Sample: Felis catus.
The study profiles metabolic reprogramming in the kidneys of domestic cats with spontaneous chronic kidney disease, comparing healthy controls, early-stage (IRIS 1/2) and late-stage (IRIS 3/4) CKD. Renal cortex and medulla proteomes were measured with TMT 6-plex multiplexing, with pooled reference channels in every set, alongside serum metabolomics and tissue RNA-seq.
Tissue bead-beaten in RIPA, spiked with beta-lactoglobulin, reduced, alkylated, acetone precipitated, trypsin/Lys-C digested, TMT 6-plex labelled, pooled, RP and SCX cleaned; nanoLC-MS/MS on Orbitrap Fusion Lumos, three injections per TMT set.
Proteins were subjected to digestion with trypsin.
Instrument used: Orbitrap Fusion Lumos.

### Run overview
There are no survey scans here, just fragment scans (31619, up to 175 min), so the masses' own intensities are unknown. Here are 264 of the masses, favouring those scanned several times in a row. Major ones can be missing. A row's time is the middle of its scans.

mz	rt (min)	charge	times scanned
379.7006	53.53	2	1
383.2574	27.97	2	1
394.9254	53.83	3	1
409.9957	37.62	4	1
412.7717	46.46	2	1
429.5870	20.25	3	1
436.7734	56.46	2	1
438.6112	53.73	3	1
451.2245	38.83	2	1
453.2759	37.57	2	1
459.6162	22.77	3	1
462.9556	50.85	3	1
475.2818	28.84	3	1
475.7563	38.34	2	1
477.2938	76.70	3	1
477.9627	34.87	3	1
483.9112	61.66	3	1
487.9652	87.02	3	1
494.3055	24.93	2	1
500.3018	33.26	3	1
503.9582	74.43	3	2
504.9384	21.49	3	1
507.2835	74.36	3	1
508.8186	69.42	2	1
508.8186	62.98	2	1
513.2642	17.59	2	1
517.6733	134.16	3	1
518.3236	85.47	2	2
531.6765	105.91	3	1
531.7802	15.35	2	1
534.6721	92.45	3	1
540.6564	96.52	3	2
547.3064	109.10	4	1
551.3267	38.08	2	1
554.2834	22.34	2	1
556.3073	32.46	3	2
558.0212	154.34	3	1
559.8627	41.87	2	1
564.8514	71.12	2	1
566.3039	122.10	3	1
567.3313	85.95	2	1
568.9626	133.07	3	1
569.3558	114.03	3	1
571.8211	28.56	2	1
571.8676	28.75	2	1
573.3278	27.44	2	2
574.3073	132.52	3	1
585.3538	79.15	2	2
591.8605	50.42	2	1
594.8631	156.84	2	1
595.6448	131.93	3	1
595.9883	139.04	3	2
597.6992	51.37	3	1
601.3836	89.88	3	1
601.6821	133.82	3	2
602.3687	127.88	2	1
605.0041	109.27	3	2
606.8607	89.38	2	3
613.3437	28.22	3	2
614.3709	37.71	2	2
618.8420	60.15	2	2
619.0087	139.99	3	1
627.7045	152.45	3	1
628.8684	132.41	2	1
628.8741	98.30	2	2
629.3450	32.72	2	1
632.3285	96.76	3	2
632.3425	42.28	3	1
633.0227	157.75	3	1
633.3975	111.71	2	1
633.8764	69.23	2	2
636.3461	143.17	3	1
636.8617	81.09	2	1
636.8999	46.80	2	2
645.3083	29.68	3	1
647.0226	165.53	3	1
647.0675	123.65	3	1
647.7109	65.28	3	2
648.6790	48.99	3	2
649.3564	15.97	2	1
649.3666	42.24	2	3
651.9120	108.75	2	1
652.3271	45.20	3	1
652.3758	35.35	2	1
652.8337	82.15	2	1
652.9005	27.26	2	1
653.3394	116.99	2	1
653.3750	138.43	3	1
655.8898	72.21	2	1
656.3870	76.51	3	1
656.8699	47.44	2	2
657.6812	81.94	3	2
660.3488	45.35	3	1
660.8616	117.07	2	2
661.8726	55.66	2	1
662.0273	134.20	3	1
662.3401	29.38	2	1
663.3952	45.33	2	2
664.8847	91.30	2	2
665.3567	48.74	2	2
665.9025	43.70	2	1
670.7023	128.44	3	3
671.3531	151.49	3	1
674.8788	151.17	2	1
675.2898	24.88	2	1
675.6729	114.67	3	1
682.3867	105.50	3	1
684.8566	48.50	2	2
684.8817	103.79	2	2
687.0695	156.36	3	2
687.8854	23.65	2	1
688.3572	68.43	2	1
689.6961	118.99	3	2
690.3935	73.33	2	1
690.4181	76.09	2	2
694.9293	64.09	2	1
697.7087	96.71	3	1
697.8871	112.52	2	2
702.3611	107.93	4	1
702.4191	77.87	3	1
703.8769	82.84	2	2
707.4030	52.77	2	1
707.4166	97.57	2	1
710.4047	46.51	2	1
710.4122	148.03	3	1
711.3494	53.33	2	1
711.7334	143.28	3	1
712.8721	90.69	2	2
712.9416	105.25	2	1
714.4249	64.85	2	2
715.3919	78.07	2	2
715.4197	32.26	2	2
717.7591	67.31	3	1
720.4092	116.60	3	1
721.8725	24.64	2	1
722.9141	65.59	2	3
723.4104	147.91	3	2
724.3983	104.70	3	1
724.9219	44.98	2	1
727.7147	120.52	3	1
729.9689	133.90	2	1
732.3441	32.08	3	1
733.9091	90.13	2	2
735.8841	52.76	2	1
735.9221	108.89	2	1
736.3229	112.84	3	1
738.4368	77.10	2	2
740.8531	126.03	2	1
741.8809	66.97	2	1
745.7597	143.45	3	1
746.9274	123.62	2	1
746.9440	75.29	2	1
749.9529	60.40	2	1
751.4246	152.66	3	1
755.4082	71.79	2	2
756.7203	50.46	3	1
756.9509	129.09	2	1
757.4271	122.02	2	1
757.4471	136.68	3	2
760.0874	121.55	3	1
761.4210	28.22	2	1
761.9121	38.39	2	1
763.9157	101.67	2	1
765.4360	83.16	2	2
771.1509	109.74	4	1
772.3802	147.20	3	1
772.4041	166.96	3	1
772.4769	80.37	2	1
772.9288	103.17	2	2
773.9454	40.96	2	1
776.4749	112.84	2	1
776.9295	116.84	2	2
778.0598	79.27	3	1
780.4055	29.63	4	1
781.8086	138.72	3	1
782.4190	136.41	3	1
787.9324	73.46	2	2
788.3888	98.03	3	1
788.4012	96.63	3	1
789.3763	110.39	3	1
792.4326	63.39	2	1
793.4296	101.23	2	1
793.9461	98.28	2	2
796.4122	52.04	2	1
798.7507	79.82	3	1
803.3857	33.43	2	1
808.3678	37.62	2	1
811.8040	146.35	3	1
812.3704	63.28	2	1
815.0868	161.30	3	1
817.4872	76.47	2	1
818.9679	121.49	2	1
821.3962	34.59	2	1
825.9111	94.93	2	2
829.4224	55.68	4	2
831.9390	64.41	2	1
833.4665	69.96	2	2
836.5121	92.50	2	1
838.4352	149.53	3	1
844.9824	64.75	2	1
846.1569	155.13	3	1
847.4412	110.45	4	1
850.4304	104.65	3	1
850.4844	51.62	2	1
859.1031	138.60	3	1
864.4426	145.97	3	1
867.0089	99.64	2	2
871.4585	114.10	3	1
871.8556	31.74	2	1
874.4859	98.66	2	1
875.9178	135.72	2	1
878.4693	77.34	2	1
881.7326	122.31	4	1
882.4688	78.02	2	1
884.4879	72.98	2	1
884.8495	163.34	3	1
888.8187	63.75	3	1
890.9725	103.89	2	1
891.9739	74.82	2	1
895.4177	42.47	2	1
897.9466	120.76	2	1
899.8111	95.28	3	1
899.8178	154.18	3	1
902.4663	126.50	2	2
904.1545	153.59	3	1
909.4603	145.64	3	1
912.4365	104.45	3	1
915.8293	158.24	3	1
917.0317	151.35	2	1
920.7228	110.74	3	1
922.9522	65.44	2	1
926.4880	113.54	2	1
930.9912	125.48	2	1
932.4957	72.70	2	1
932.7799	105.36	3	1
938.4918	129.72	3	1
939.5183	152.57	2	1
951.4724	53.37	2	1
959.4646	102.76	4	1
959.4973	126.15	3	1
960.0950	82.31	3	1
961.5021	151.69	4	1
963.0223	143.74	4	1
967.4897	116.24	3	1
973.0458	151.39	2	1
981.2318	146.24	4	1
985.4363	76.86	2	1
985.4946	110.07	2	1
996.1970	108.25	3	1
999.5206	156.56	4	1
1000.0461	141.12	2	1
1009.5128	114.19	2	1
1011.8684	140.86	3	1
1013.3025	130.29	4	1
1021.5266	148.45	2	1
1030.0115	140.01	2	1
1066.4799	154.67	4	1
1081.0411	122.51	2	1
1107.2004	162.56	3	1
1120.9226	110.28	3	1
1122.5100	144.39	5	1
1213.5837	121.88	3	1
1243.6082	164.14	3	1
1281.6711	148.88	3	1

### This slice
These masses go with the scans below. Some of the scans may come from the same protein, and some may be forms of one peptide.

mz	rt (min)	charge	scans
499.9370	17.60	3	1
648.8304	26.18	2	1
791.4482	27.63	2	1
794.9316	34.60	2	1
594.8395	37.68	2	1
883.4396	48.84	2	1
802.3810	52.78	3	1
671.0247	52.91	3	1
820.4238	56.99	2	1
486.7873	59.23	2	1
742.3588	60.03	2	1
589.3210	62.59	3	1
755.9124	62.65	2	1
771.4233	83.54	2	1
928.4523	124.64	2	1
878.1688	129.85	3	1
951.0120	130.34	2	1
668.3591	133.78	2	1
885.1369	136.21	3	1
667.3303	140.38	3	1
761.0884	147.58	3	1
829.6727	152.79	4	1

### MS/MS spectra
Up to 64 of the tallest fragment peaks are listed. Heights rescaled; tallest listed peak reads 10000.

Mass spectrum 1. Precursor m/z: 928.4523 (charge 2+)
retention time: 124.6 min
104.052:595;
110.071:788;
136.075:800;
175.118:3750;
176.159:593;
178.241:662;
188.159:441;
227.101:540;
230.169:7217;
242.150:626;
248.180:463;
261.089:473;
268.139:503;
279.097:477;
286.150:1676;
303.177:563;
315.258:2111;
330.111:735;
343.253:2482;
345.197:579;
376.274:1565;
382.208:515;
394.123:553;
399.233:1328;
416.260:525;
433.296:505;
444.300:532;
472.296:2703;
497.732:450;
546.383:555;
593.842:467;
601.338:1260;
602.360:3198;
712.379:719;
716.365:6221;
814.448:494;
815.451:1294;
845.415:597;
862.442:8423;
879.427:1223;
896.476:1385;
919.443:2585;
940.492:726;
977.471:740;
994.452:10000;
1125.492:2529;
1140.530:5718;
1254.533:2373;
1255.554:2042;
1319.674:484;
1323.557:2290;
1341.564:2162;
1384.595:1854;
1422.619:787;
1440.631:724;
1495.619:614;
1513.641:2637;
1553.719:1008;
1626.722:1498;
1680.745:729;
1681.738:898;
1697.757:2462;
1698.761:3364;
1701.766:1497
Peak annotations: {"imm M": 104.05, "imm Y": 136.08, "y1": 175.12, "tag ion": 230.17, "int. LQ": 242.15, "int. ME": 261.09, "int. DY": 279.10, "y2-NH3": 286.15, "y2": 303.18, "a1": 315.26, "b1": 343.25, "int. DYD": 394.12, "y3-NH3": 399.23, "y3": 416.26, "a2": 444.30, "b2": 472.30, "b3": 601.34, "y5": 602.36, "b4": 716.37, "y7-NH3": 845.42, "y7": 862.44, "b5": 879.43, "parent-H2O++": 919.44, "y8": 977.47, "b6": 994.45, "b7": 1125.49, "y9": 1140.53, "b8": 1254.53, "y10": 1255.55, "b9-H2O": 1323.56, "b9": 1341.56, "y11": 1384.60, "b10-H2O": 1422.62, "b10": 1440.63, "y12-H2O": 1495.62, "y12": 1513.64, "b11": 1553.72}
Possible peptides:
* (+229.16)-LEEDYDMESVLQR, probability 99%
Protein: Serpin domain-containing protein (SERPINB9, A0ABI7XTT4)

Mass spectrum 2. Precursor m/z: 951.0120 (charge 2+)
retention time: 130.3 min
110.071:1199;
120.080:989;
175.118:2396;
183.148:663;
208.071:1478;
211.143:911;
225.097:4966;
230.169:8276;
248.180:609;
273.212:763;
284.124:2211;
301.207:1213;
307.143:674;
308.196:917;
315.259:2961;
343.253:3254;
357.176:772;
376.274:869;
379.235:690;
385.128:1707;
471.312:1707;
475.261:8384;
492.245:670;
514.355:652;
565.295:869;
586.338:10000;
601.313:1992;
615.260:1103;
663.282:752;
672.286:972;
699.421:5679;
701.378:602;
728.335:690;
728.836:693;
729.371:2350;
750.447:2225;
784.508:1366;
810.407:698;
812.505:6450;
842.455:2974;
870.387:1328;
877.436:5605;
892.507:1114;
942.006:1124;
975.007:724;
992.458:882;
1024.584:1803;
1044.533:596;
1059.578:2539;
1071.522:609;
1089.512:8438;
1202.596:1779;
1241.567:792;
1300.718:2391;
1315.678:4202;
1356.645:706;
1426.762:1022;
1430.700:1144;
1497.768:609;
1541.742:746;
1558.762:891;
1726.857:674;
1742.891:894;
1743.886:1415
Peak annotations: {"y1": 175.12, "int. LP-CO": 183.15, "int. LP": 211.14, "tag ion": 230.17, "a1": 315.26, "b1": 343.25, "int. QDL": 357.18, "b2": 471.31, "y4": 475.26, "b3": 586.34, "int. PDSSID": 615.26, "b4": 699.42, "a5": 784.51, "b5": 812.51, "y8": 877.44, "parent-H2O++": 942.01, "y9": 992.46, "b7": 1024.58, "y10": 1089.51, "y11": 1202.60, "y12": 1315.68, "b11": 1426.76, "y13": 1430.70, "y14-NH3": 1541.74, "y14": 1558.76}
Possible peptides:
* (+229.16)-IQDLLPDSSIDAQTR, probability 99%
Protein: Serpin domain-containing protein (SERPINB9, A0ABI7XTT4)

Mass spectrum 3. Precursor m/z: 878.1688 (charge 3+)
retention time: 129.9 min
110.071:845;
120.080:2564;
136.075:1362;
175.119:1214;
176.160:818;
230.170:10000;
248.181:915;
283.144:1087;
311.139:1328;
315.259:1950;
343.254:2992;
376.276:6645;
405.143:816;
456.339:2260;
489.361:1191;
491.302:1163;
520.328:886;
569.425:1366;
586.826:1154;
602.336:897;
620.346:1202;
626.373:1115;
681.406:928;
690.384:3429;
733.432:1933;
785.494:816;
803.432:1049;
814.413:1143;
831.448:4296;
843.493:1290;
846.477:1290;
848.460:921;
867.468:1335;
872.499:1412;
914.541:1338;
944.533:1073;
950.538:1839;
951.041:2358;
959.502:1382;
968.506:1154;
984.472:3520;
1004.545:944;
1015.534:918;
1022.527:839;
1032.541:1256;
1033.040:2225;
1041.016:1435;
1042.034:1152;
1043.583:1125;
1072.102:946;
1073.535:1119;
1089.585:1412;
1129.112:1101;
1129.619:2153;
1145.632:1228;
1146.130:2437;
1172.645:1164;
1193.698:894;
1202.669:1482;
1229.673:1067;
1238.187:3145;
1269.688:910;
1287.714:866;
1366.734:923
Peak annotations: {"tag ion": 230.17, "a1": 315.26, "b1": 343.25, "y1": 376.28, "b2": 456.34, "y2": 491.30, "b3": 569.43, "y3-H2O": 602.34, "y3": 620.35, "y8++": 681.41, "y4": 733.43, "b5": 785.49, "b11++": 843.49, "y5": 848.46, "parent-NH3+++": 872.50, "b6": 914.54, "b13++": 950.54, "b13++ M+1": 951.04, "y7": 1004.55, "y14++": 1032.54, "y14++ M+1": 1033.04, "b7": 1043.58, "b16++": 1129.11, "b16++ M+1": 1129.62, "y16++": 1145.63, "y16++ M+1": 1146.13}
Possible peptides:
* (+229.16)-ILLSEEEVEK(+229.16)GVDIEDK(+229.16), probability 99%
Protein: DNA/pantothenate metabolism flavoprotein C-terminal domain-containing protein (PPCS, A0ABI8ABK9)

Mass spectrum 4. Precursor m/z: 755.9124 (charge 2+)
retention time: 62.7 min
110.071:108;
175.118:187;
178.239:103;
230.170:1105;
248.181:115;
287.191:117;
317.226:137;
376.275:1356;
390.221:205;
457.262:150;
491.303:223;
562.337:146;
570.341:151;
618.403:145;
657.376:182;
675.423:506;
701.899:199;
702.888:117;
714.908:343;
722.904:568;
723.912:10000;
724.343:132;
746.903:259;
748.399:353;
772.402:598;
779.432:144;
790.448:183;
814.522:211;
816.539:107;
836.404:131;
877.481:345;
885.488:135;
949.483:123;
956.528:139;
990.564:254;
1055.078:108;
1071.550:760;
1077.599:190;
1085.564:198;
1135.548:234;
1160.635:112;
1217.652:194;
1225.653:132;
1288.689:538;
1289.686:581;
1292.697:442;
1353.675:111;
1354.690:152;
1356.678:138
Peak annotations: {"tag ion": 230.17, "b1": 287.19, "y1": 376.28, "b3-CH4SO": 457.26, "y2": 491.30, "y3": 562.34, "b4-CH4SO": 570.34, "b5-CH4SO": 657.38, "y4": 675.42, "parent-CH4SO++": 723.91, "parent-H2O++": 746.90, "b6-CH4SO": 772.40, "y5": 790.45, "b6": 836.40, "y6": 877.48, "b7-CH4SO": 885.49, "b7": 949.48, "b8-CH4SO": 956.53, "y7": 990.56, "b9-CH4SO": 1071.55, "y8": 1077.60, "b9": 1135.55, "y9-CH4SO": 1160.64}
Possible peptides:
* (+229.16)-GM(+15.99)SISDLADK(+229.16), probability 99%
Protein: MICOS complex subunit MIC60 (IMMT, A0ABI7VZU1)

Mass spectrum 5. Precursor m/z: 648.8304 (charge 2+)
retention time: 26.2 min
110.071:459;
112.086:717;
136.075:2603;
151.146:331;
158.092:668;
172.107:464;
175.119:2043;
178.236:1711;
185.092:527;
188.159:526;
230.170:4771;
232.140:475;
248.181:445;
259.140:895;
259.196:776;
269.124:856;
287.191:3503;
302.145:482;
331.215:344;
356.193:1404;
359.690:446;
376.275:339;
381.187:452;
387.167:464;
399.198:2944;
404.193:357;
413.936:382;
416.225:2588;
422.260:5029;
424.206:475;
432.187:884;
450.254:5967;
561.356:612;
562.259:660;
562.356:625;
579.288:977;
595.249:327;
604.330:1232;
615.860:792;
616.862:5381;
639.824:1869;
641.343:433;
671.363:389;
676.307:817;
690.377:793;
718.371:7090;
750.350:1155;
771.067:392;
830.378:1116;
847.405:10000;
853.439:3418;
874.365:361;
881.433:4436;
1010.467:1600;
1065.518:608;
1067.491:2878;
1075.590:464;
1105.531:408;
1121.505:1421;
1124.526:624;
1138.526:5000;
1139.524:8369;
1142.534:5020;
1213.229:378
Peak annotations: {"imm R-NH3": 112.09, "imm Y": 136.08, "y1-NH3": 158.09, "y1": 175.12, "int. PS": 185.09, "tag ion": 230.17, "y2": 232.14, "a1": 259.20, "int. PGN": 269.12, "b1": 287.19, "y3-NH3": 302.15, "y4-NH3": 399.20, "y4": 416.23, "a2": 422.26, "y8++": 424.21, "int. YPGN": 432.19, "b2": 450.25, "y5-NH3": 562.26, "y5": 579.29, "b4": 604.33, "parent-H2O++": 639.82, "y6-NH3": 676.31, "a5": 690.38, "b5": 718.37, "y7": 750.35, "y8-NH3": 830.38, "y8": 847.41, "a6": 853.44, "b6": 881.43, "y9": 1010.47, "b8": 1065.52}
Possible peptides:
* (+229.16)-GYPGNYPSGR, probability 99%
Protein: Cubilin (CUBN, A0ABI7YTC7)

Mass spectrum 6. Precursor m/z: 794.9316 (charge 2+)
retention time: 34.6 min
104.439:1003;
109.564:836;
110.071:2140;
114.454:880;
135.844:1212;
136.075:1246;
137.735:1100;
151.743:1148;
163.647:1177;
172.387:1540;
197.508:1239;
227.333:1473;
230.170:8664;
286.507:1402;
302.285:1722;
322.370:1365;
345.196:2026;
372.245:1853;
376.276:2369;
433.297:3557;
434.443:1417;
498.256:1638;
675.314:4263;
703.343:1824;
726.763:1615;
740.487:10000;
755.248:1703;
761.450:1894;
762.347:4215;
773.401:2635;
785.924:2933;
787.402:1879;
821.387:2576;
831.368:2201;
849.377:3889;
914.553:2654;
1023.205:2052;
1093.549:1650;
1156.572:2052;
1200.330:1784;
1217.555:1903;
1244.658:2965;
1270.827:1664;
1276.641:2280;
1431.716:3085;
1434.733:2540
Peak annotations: {"tag ion": 230.17, "b1": 345.20, "y1": 376.28, "y2": 433.30, "b5": 675.31, "y5": 740.49, "b6": 762.35, "parent-H2O++": 785.92, "a7": 821.39, "b7-H2O": 831.37, "b7": 849.38, "y7": 914.55, "b10": 1156.57, "y11": 1244.66}
Possible peptides:
* (+229.16)-DGGSESSPPLGK(+229.16), probability 99%
Protein: Cubilin (CUBN, A0ABI7YTC7)

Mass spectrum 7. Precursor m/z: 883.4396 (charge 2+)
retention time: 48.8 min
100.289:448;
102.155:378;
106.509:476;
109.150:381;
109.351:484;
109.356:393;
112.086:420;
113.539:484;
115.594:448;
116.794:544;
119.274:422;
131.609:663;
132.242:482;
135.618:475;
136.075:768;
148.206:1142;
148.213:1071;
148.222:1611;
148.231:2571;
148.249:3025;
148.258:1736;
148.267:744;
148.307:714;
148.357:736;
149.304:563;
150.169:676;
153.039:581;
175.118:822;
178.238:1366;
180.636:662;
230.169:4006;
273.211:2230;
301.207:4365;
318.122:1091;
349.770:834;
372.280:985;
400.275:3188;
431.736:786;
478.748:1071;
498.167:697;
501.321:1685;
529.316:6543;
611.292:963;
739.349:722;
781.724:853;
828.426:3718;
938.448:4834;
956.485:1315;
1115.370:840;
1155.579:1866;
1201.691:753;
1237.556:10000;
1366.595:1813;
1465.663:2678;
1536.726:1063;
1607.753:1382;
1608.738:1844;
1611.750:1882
Peak annotations: {"imm R-NH3": 112.09, "imm Y": 136.08, "y1": 175.12, "tag ion": 230.17, "a1": 273.21, "b1": 301.21, "y2-NH3": 318.12, "a2": 372.28, "b2": 400.28, "a3": 501.32, "b3": 529.32, "y4": 611.29, "y5": 739.35, "b6": 828.43, "y7": 938.45, "b7": 956.49, "b9": 1155.58, "y10": 1237.56, "y11": 1366.60, "y12": 1465.66}
Possible peptides:
* (+229.16)-AVEPSDQAQYLC(+57.02)R, probability 99%
Protein: Heparan sulfate proteoglycan 2 (HSPG2, A0ABI8AJX6)

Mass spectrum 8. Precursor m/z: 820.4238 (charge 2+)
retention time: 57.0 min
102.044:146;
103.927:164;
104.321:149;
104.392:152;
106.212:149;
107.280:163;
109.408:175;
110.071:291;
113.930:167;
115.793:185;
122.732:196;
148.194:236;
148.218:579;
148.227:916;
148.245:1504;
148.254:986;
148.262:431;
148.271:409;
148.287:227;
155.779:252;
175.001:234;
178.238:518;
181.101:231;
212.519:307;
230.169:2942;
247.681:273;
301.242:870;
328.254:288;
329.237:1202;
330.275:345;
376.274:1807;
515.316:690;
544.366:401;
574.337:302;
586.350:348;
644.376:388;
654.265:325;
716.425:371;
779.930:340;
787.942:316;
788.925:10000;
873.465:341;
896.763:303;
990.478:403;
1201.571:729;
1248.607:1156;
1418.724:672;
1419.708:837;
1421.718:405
Peak annotations: {"tag ion": 230.17, "a1": 301.24, "b1": 329.24, "y1": 376.27, "b2": 515.32, "y3-CH4SO": 574.34, "b3": 586.35, "b6": 873.47}
Possible peptides:
* (+229.16)-VWAGTEEM(+15.99)DK(+229.16), probability 99%
Protein: Cubilin (CUBN, A0ABI7YTC7)

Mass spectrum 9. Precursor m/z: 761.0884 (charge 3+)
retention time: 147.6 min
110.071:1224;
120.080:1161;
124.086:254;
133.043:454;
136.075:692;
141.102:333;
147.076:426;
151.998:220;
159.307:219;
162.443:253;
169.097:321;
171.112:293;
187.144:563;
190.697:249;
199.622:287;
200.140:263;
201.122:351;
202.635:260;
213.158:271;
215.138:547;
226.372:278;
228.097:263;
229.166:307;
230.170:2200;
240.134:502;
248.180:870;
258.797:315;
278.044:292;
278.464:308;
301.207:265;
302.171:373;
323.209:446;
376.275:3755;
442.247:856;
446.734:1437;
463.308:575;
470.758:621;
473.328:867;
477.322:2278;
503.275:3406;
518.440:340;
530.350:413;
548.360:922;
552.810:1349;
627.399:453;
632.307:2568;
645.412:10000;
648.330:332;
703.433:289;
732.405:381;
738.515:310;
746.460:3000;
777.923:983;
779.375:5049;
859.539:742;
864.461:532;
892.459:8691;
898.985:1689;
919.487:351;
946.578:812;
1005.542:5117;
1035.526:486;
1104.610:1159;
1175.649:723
Peak annotations: {"imm F": 120.08, "imm C(cam)": 133.04, "int. PA-CO": 141.10, "int. PA": 169.10, "int. VA": 171.11, "int. LT-CO": 187.14, "int. SL": 201.12, "int. IV": 213.16, "int. LT": 215.14, "tag ion": 230.17, "b1": 301.21, "int. SLT": 302.17, "y4++": 323.21, "y1": 376.28, "y2": 477.32, "y3-H2O": 530.35, "y3": 548.36, "y4-H2O": 627.40, "b4": 632.31, "y4": 645.41, "y5": 746.46, "b5": 779.38, "y6": 859.54, "a6": 864.46, "b6": 892.46, "y7": 946.58, "b7": 1005.54, "b8": 1104.61, "b9": 1175.65}
Possible peptides:
* (+229.16)-AESDFIIVAC(+57.02)SLTPATK(+229.16), probability 99%
Protein: Glyoxylate and hydroxypyruvate reductase (GRHPR, A0ABI7WNE2)

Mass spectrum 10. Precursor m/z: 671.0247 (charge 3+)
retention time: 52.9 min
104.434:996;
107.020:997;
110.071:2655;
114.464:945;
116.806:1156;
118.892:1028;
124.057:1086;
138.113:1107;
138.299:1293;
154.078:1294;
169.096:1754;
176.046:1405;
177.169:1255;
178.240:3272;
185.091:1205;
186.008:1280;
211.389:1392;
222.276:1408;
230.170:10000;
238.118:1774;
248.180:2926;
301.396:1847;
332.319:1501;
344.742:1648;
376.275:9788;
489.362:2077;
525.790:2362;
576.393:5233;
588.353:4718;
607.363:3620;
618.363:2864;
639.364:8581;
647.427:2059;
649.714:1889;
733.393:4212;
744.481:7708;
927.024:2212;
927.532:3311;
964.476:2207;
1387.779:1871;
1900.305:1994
Peak annotations: {"tag ion": 230.17, "y1": 376.28, "y2": 489.36, "y3": 576.39, "b4": 618.36, "y4": 647.43, "b5": 733.39, "y5": 744.48, "b8": 964.48}
Possible peptides:
* (+229.16)-STSIDSGSSESPASLK(+229.16), probability 99%
Protein: Intersectin 1 (ITSN1, A0ABI7YSG7)

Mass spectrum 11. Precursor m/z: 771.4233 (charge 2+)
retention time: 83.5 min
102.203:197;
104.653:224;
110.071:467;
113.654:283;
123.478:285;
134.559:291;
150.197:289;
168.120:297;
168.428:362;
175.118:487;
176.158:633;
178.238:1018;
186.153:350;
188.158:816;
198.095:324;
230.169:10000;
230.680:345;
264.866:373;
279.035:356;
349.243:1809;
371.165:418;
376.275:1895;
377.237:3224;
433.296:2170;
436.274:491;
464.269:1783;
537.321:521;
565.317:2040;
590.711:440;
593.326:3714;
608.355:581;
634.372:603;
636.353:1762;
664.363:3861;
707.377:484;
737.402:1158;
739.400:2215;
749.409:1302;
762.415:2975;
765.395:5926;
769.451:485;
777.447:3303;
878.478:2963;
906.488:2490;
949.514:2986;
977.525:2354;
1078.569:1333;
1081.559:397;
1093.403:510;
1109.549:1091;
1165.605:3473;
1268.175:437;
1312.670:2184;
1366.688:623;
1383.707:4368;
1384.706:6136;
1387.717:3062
Peak annotations: {"tag ion": 230.17, "a1": 349.24, "y1": 376.28, "b1": 377.24, "y2": 433.30, "a2": 436.27, "b2": 464.27, "a3": 537.32, "b3": 565.32, "y3": 593.33, "a4": 608.36, "b4": 636.35, "y4": 664.36, "a5": 737.40, "parent-H2O++": 762.42, "b5": 765.40, "y5": 777.45, "b6": 878.48, "y6": 906.49, "b7": 949.51, "y7": 977.53, "y8": 1078.57, "b8": 1109.55, "y9": 1165.61}
Possible peptides:
* (+229.16)-FSTAELAC(+57.02)GK(+229.16), probability 99%
Protein: Cubilin (CUBN, A0ABI7YTC7)

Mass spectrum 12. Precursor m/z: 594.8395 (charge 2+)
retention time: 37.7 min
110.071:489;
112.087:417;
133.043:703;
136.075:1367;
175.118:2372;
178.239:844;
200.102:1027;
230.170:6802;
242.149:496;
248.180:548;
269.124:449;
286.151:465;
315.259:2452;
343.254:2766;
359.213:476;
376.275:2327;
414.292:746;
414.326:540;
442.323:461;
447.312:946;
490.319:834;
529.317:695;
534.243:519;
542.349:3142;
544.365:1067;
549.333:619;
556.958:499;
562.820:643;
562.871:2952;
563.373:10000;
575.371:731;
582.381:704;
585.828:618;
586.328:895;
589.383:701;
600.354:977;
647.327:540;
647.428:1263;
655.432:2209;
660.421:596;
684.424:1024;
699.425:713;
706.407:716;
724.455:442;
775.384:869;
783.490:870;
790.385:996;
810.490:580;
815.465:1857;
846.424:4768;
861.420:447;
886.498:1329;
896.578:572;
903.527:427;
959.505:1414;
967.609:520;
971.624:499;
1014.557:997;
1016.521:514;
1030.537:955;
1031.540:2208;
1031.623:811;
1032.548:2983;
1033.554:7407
Peak annotations: {"imm R-NH3": 112.09, "imm C(cam)": 133.04, "y1": 175.12, "tag ion": 230.17, "y2-NH3": 286.15, "a1": 315.26, "b1": 343.25, "b2": 414.29, "y4": 534.24, "b3": 542.35, "parent-H2O++": 585.83, "parent-NH3++": 586.33, "y5": 647.33, "b4": 655.43, "y6": 775.38, "b5": 815.47, "y7": 846.42, "b6": 886.50, "b7": 1014.56}
Possible peptides:
* (+229.16)-IAQLC(+57.02)AQR, probability 99%
Protein: Cubilin (CUBN, A0ABI7YTC7)
Likely interfering peptide: (+229.16)-GIEAVGGK(+229.16) (2+), giving y1 376.28, y3 490.32, b3 529.32, y4 589.38, b4 600.35, y5 660.42, b5 699.43

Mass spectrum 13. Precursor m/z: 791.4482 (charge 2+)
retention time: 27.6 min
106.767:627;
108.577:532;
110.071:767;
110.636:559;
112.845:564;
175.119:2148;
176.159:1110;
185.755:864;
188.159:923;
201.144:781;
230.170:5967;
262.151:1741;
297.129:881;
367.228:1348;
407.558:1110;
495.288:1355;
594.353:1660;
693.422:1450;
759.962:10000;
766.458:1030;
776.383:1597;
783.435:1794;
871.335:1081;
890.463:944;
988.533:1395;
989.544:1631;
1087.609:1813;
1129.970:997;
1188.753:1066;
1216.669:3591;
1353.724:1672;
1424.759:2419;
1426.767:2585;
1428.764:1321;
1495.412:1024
Peak annotations: {"imm H": 110.07, "y1": 175.12, "tag ion": 230.17, "y2": 262.15, "b1": 367.23, "b2": 495.29, "b3": 594.35, "b4": 693.42, "y7": 776.38, "y9": 988.53, "y9 M+1": 989.54, "y10": 1087.61}
Possible peptides:
* (+229.16)-HQVVIANSIESR, probability 99%
Protein: DNA/pantothenate metabolism flavoprotein C-terminal domain-containing protein (PPCS, A0ABI8ABK9)

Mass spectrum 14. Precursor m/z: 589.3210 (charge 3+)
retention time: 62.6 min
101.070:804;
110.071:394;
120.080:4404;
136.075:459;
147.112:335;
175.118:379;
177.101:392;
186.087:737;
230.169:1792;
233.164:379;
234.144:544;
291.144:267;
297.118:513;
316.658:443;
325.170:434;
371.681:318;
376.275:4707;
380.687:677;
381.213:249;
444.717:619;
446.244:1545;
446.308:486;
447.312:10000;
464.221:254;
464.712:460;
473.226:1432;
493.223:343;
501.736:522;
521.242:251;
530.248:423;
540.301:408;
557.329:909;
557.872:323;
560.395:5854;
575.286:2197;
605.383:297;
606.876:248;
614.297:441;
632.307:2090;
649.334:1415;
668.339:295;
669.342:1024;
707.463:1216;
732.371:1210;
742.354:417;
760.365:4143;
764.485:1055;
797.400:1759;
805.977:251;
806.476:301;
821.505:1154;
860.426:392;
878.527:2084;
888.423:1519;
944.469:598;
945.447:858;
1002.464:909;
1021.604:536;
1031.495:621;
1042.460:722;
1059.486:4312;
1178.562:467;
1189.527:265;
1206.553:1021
Peak annotations: {"imm Q": 101.07, "imm F": 120.08, "int. GQ": 186.09, "tag ion": 230.17, "y1": 376.28, "b2": 446.24, "y2": 447.31, "y3": 560.40, "b3": 575.29, "b4-H2O": 614.30, "b4": 632.31, "y4": 707.46, "a5": 732.37, "b5-H2O": 742.35, "b5": 760.37, "y5": 764.49, "y6": 821.51, "a6": 860.43, "y7": 878.53, "b6": 888.42, "b7": 945.45, "b8": 1002.46, "a9": 1031.50, "b9-NH3": 1042.46, "b9": 1059.49, "a10": 1178.56, "b10-NH3": 1189.53, "b10": 1206.55}
Possible peptides:
* (+229.16)-TDEGQQGGGFLAK(+229.16), probability 99%
Protein: Cubilin (CUBN, A0ABI7YTC7)

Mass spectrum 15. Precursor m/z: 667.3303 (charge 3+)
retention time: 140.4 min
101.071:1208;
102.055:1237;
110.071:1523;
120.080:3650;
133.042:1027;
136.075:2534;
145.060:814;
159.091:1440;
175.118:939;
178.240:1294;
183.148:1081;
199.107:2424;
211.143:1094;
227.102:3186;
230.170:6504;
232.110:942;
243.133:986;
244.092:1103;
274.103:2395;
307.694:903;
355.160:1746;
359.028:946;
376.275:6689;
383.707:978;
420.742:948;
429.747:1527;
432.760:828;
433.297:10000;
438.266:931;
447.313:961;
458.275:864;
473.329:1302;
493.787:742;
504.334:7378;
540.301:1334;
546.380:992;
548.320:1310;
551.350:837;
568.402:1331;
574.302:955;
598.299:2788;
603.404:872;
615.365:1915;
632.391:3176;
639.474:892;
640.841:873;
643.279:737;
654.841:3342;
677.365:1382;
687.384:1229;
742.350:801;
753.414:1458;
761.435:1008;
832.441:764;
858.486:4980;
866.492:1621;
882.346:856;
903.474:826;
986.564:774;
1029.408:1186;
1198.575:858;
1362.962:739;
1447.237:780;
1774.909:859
Peak annotations: {"imm Q": 101.07, "imm E": 102.06, "imm F": 120.08, "imm C(cam)": 133.04, "imm Y": 136.08, "b2": 145.06, "imm W": 159.09, "int. LP-CO": 183.15, "int. PE-CO": 199.11, "int. LP": 211.14, "int. PE": 227.10, "tag ion": 230.17, "b3": 274.10, "int. PEQ": 355.16, "y1": 376.28, "y6-H2O++": 420.74, "y6++": 429.75, "y2": 433.30, "y3": 504.33, "y4-NH3": 615.37, "y4": 632.39, "y5": 761.44, "y6": 858.49, "b7": 882.35, "b8": 1029.41}
Possible peptides:
* SGEYWC(+57.02)VFLPEQAGK(+229.16), probability 99%
Protein: Ig-like domain-containing protein (A0ABI8AF47)

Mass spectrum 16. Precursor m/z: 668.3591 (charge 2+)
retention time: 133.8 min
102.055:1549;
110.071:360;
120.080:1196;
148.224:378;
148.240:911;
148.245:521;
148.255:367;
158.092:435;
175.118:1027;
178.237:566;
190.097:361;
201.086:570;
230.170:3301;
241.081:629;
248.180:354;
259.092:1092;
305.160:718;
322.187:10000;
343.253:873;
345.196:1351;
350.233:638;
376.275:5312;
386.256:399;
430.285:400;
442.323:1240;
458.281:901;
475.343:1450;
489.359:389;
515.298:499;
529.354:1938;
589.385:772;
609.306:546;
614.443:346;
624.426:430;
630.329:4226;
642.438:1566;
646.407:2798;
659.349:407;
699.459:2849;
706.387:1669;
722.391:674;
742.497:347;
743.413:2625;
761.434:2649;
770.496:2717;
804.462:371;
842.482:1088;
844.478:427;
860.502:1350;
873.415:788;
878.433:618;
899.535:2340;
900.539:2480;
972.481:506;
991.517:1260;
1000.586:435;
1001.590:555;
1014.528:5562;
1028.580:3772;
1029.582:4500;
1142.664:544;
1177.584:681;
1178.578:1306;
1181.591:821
Peak annotations: {"imm F": 120.08, "y1-NH3": 158.09, "y1": 175.12, "tag ion": 230.17, "y2-NH3": 305.16, "y2": 322.19, "b1": 345.20, "a2": 430.29, "b2": 458.28, "b3": 515.30, "b4": 630.33, "parent-H2O++": 659.35, "y6": 706.39, "b5": 743.41, "b6": 842.48, "y8": 878.43, "y9": 991.52, "b8": 1014.53}
Possible peptides:
* (+229.16)-DLGDIVGDFR, probability 99%
Protein: L-fuconate dehydratase (ENOSF1, A0ABI7WES6)

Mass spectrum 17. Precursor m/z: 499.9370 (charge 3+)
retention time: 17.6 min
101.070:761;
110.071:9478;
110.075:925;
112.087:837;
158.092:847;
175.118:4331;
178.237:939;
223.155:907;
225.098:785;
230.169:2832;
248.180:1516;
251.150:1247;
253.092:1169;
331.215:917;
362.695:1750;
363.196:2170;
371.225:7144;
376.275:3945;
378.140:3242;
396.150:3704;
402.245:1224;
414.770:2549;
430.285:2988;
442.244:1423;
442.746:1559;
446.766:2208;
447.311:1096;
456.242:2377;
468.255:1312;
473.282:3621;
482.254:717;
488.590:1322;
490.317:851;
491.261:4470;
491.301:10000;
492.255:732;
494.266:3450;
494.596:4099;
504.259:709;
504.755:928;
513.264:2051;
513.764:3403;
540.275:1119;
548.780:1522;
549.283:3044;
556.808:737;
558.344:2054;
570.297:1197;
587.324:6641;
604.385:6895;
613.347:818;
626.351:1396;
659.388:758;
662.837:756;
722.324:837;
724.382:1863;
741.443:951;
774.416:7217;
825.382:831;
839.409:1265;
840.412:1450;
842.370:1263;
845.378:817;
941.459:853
Peak annotations: {"imm Q": 101.07, "imm H": 110.07, "imm R-NH3": 112.09, "y1-NH3": 158.09, "y1": 175.12, "tag ion": 230.17, "b1": 331.22, "y6++": 362.70, "y3": 402.25, "b2": 430.29, "b6++": 456.24, "y4": 473.28, "b7-H2O++": 504.26, "b7-NH3++": 504.76, "b7++": 513.26, "b8++": 548.78, "b3": 558.34, "y5-NH3": 570.30, "y5": 587.32, "b4": 659.39, "y6": 724.38, "b5": 774.42, "y7": 839.41}
Possible peptides:
* (+229.16)-TVQTDHNAVQR, probability 99%
Protein: AP-1 complex subunit gamma (AP1G1, A0ABI7WC05)

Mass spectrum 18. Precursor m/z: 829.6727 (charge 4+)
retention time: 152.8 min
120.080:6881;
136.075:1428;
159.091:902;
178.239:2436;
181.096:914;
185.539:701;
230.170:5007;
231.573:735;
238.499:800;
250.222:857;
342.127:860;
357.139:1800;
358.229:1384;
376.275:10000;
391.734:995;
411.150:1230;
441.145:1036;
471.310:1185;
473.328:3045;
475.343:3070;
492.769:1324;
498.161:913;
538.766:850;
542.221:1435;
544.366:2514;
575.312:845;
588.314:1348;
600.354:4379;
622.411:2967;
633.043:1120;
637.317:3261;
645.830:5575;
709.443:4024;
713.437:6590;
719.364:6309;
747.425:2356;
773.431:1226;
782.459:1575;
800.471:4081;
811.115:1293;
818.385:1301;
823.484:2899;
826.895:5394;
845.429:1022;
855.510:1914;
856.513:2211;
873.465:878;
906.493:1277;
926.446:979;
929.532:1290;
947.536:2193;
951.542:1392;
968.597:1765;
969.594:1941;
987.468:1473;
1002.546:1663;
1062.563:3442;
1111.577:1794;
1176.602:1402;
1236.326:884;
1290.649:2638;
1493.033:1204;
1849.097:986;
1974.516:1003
Peak annotations: {"imm F": 120.08, "tag ion": 230.17, "int. PSGD": 357.14, "b1": 358.23, "y1": 376.28, "b2": 471.31, "y2": 475.34, "int. PSGDGQ": 542.22, "b3": 600.35, "y3": 622.41, "y4": 709.44, "b4": 713.44, "b5-H2O": 782.46, "b5": 800.47, "y13-NH3++": 818.39, "y5": 823.48, "y13++": 826.90, "b6-H2O": 929.53, "b6": 947.54, "y6": 951.54, "b7": 1062.56, "y7": 1111.58, "b8": 1176.60, "b9": 1290.65}
Possible peptides:
* (+229.16)-QLEISFDNNFLIPSGDGQC(+57.02)QNSFVK(+229.16), probability 99%
Protein: Cubilin (CUBN, A0ABI7YTC7)

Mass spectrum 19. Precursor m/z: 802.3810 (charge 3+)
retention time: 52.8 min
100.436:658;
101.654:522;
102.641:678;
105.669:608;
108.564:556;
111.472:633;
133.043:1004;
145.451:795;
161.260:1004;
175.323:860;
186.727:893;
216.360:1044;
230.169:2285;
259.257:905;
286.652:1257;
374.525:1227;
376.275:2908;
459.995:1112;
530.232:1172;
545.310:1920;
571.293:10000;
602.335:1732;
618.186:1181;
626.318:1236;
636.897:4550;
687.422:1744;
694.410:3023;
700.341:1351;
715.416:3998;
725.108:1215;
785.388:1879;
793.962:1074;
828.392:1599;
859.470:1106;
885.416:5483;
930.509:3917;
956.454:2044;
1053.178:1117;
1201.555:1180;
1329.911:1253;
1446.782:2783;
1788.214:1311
Peak annotations: {"imm C(cam)": 133.04, "tag ion": 230.17, "b3": 545.31, "y7": 571.29, "b4": 602.34, "a5": 687.42, "y8": 700.34, "b5": 715.42, "y10": 828.39, "b7": 859.47, "y11": 885.42, "b8": 930.51, "y12": 956.45, "y15": 1201.56}
Possible peptides:
* (+229.16)-SLDGLSGAC(+57.02)GGTGSAGGAEPGAGGGR, probability 90%
Protein: Uncharacterized protein (BORCS6, A0ABI8AJE4)

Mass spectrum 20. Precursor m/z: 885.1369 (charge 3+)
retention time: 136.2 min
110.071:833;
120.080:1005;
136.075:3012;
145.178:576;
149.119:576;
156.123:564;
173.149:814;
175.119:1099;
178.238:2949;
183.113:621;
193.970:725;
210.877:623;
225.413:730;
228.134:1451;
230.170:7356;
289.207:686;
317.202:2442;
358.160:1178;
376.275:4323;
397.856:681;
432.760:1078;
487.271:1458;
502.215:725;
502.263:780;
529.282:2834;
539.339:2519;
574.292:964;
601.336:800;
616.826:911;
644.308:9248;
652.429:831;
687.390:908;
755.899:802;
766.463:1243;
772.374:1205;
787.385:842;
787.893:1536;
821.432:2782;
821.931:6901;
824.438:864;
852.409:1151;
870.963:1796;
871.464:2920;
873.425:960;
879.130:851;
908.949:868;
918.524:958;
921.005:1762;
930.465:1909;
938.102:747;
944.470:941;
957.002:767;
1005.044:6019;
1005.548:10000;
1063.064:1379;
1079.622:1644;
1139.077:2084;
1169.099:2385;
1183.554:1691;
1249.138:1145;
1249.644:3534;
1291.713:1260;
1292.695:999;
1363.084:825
Peak annotations: nothing assigned
Possible peptides: no confident match

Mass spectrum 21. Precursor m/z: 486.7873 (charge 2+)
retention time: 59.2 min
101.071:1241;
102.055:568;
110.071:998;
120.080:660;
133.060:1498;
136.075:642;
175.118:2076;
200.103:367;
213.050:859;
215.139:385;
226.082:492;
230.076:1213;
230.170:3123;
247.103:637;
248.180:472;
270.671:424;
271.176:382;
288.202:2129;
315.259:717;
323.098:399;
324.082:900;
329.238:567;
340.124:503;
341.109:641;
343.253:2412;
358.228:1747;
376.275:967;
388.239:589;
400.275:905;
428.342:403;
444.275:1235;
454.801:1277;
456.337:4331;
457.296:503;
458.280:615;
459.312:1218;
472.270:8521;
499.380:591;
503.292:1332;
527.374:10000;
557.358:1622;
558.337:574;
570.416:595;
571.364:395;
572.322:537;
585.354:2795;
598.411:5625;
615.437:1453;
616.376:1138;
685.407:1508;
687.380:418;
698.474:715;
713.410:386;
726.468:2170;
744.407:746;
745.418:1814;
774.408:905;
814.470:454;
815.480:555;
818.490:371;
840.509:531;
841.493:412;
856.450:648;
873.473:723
Peak annotations: {"imm Q": 101.07, "y1": 133.06, "y2-NH3": 230.08, "tag ion": 230.17, "y2": 247.10, "a1": 315.26, "b1": 343.25, "a2": 428.34, "b2": 456.34, "a3": 499.38, "b3": 527.37, "a4": 570.42, "b4": 598.41, "a5": 698.47, "b5": 726.47, "b6": 840.51}
Possible peptides:
* (+229.16)-LLAAQNN, probability 98%
Protein: L-fuconate dehydratase (ENOSF1, A0ABI7WES6)

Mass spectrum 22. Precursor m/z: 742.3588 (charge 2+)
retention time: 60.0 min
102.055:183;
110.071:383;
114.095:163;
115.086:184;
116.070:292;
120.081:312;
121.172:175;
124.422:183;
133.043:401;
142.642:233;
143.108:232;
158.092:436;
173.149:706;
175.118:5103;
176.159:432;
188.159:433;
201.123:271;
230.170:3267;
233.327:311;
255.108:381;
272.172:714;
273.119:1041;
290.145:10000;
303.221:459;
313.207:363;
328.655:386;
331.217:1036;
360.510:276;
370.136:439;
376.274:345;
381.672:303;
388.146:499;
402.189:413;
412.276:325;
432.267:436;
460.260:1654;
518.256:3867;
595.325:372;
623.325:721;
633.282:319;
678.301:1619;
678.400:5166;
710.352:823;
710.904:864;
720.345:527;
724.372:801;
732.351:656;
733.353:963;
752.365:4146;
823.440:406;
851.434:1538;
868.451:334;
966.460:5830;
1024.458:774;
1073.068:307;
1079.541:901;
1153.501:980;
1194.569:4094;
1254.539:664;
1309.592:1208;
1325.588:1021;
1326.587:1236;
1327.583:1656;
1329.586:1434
Peak annotations: {"imm E": 102.06, "y1-NH3": 158.09, "y1": 175.12, "tag ion": 230.17, "y2-NH3": 273.12, "y2": 290.15, "a1": 303.22, "b1": 331.22, "y3-NH3": 388.15, "a2": 432.27, "b2": 460.26, "y4": 518.26, "a3": 595.33, "b3": 623.33, "y5": 633.28, "a4": 724.37, "y6": 732.35, "parent-H2O++": 733.35, "b4": 752.37, "a5": 823.44, "b5": 851.43, "b6": 966.46, "y8": 1024.46, "b7": 1079.54, "y9": 1153.50, "b8": 1194.57, "b9": 1309.59}
Possible peptides:
* (+229.16)-TEYEVDLDDR, probability 99%
Protein: Ig-like domain-containing protein (A0ABI8AF47)

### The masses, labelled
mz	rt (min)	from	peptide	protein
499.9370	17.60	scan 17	(+229.16)-TVQTDHNAVQR	AP1G1
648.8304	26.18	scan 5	(+229.16)-GYPGNYPSGR	CUBN
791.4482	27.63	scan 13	(+229.16)-HQVVIANSIESR	PPCS
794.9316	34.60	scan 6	(+229.16)-DGGSESSPPLGK(+229.16)	CUBN
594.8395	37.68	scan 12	(+229.16)-IAQLC(+57.02)AQR	CUBN
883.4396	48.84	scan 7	(+229.16)-AVEPSDQAQYLC(+57.02)R	HSPG2
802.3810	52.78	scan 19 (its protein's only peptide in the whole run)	(+229.16)-SLDGLSGAC(+57.02)GGTGSAGGAEPGAGGGR	BORCS6 (rests on one peptide)
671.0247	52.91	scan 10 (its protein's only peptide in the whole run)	(+229.16)-STSIDSGSSESPASLK(+229.16)	ITSN1 (rests on one peptide)
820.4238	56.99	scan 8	(+229.16)-VWAGTEEM(+15.99)DK(+229.16)	CUBN
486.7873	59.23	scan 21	(+229.16)-LLAAQNN	ENOSF1
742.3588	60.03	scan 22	(+229.16)-TEYEVDLDDR	Ig-like domain-containing protein (A0ABI8AF47)
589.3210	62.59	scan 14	(+229.16)-TDEGQQGGGFLAK(+229.16)	CUBN
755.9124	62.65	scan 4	(+229.16)-GM(+15.99)SISDLADK(+229.16)	IMMT
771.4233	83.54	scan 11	(+229.16)-FSTAELAC(+57.02)GK(+229.16)	CUBN
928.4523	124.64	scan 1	(+229.16)-LEEDYDMESVLQR	SERPINB9
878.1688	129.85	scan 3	(+229.16)-ILLSEEEVEK(+229.16)GVDIEDK(+229.16)	PPCS
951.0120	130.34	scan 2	(+229.16)-IQDLLPDSSIDAQTR	SERPINB9
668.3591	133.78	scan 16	(+229.16)-DLGDIVGDFR	ENOSF1
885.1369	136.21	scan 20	no label	-
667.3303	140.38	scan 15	SGEYWC(+57.02)VFLPEQAGK(+229.16)	Ig-like domain-containing protein (A0ABI8AF47)
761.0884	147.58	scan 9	(+229.16)-AESDFIIVAC(+57.02)SLTPATK(+229.16)	GRHPR
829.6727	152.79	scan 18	(+229.16)-QLEISFDNNFLIPSGDGQC(+57.02)QNSFVK(+229.16)	CUBN

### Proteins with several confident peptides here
- Scans 1 and 2: 2 peptides of Serpin domain-containing protein (SERPINB9, A0ABI7XTT4). These scans cover residues 216-230 and 346-358 of its 447 residues.
- Scans 3 and 13: 2 peptides of DNA/pantothenate metabolism flavoprotein C-terminal domain-containing protein (PPCS, A0ABI8ABK9). These scans cover residues 327-338 and 353-369 of its 386 residues.
- Scans 5, 6, 8, 11, 12, 14 and 18: 7 peptides of Cubilin (CUBN, A0ABI7YTC7). These scans cover residues 602-611, 921-930, 1108-1119, 1258-1270, 1459-1466 and 2839-2873 of its 3620 residues.
- Scans 15 and 22: 2 peptides of Ig-like domain-containing protein (A0ABI8AF47). These scans cover residues 121-145 of its 317 residues.
- Scans 16 and 21: 2 peptides of L-fuconate dehydratase (ENOSF1, A0ABI7WES6). These scans cover residues 80-89 and 437-443 of its 443 residues.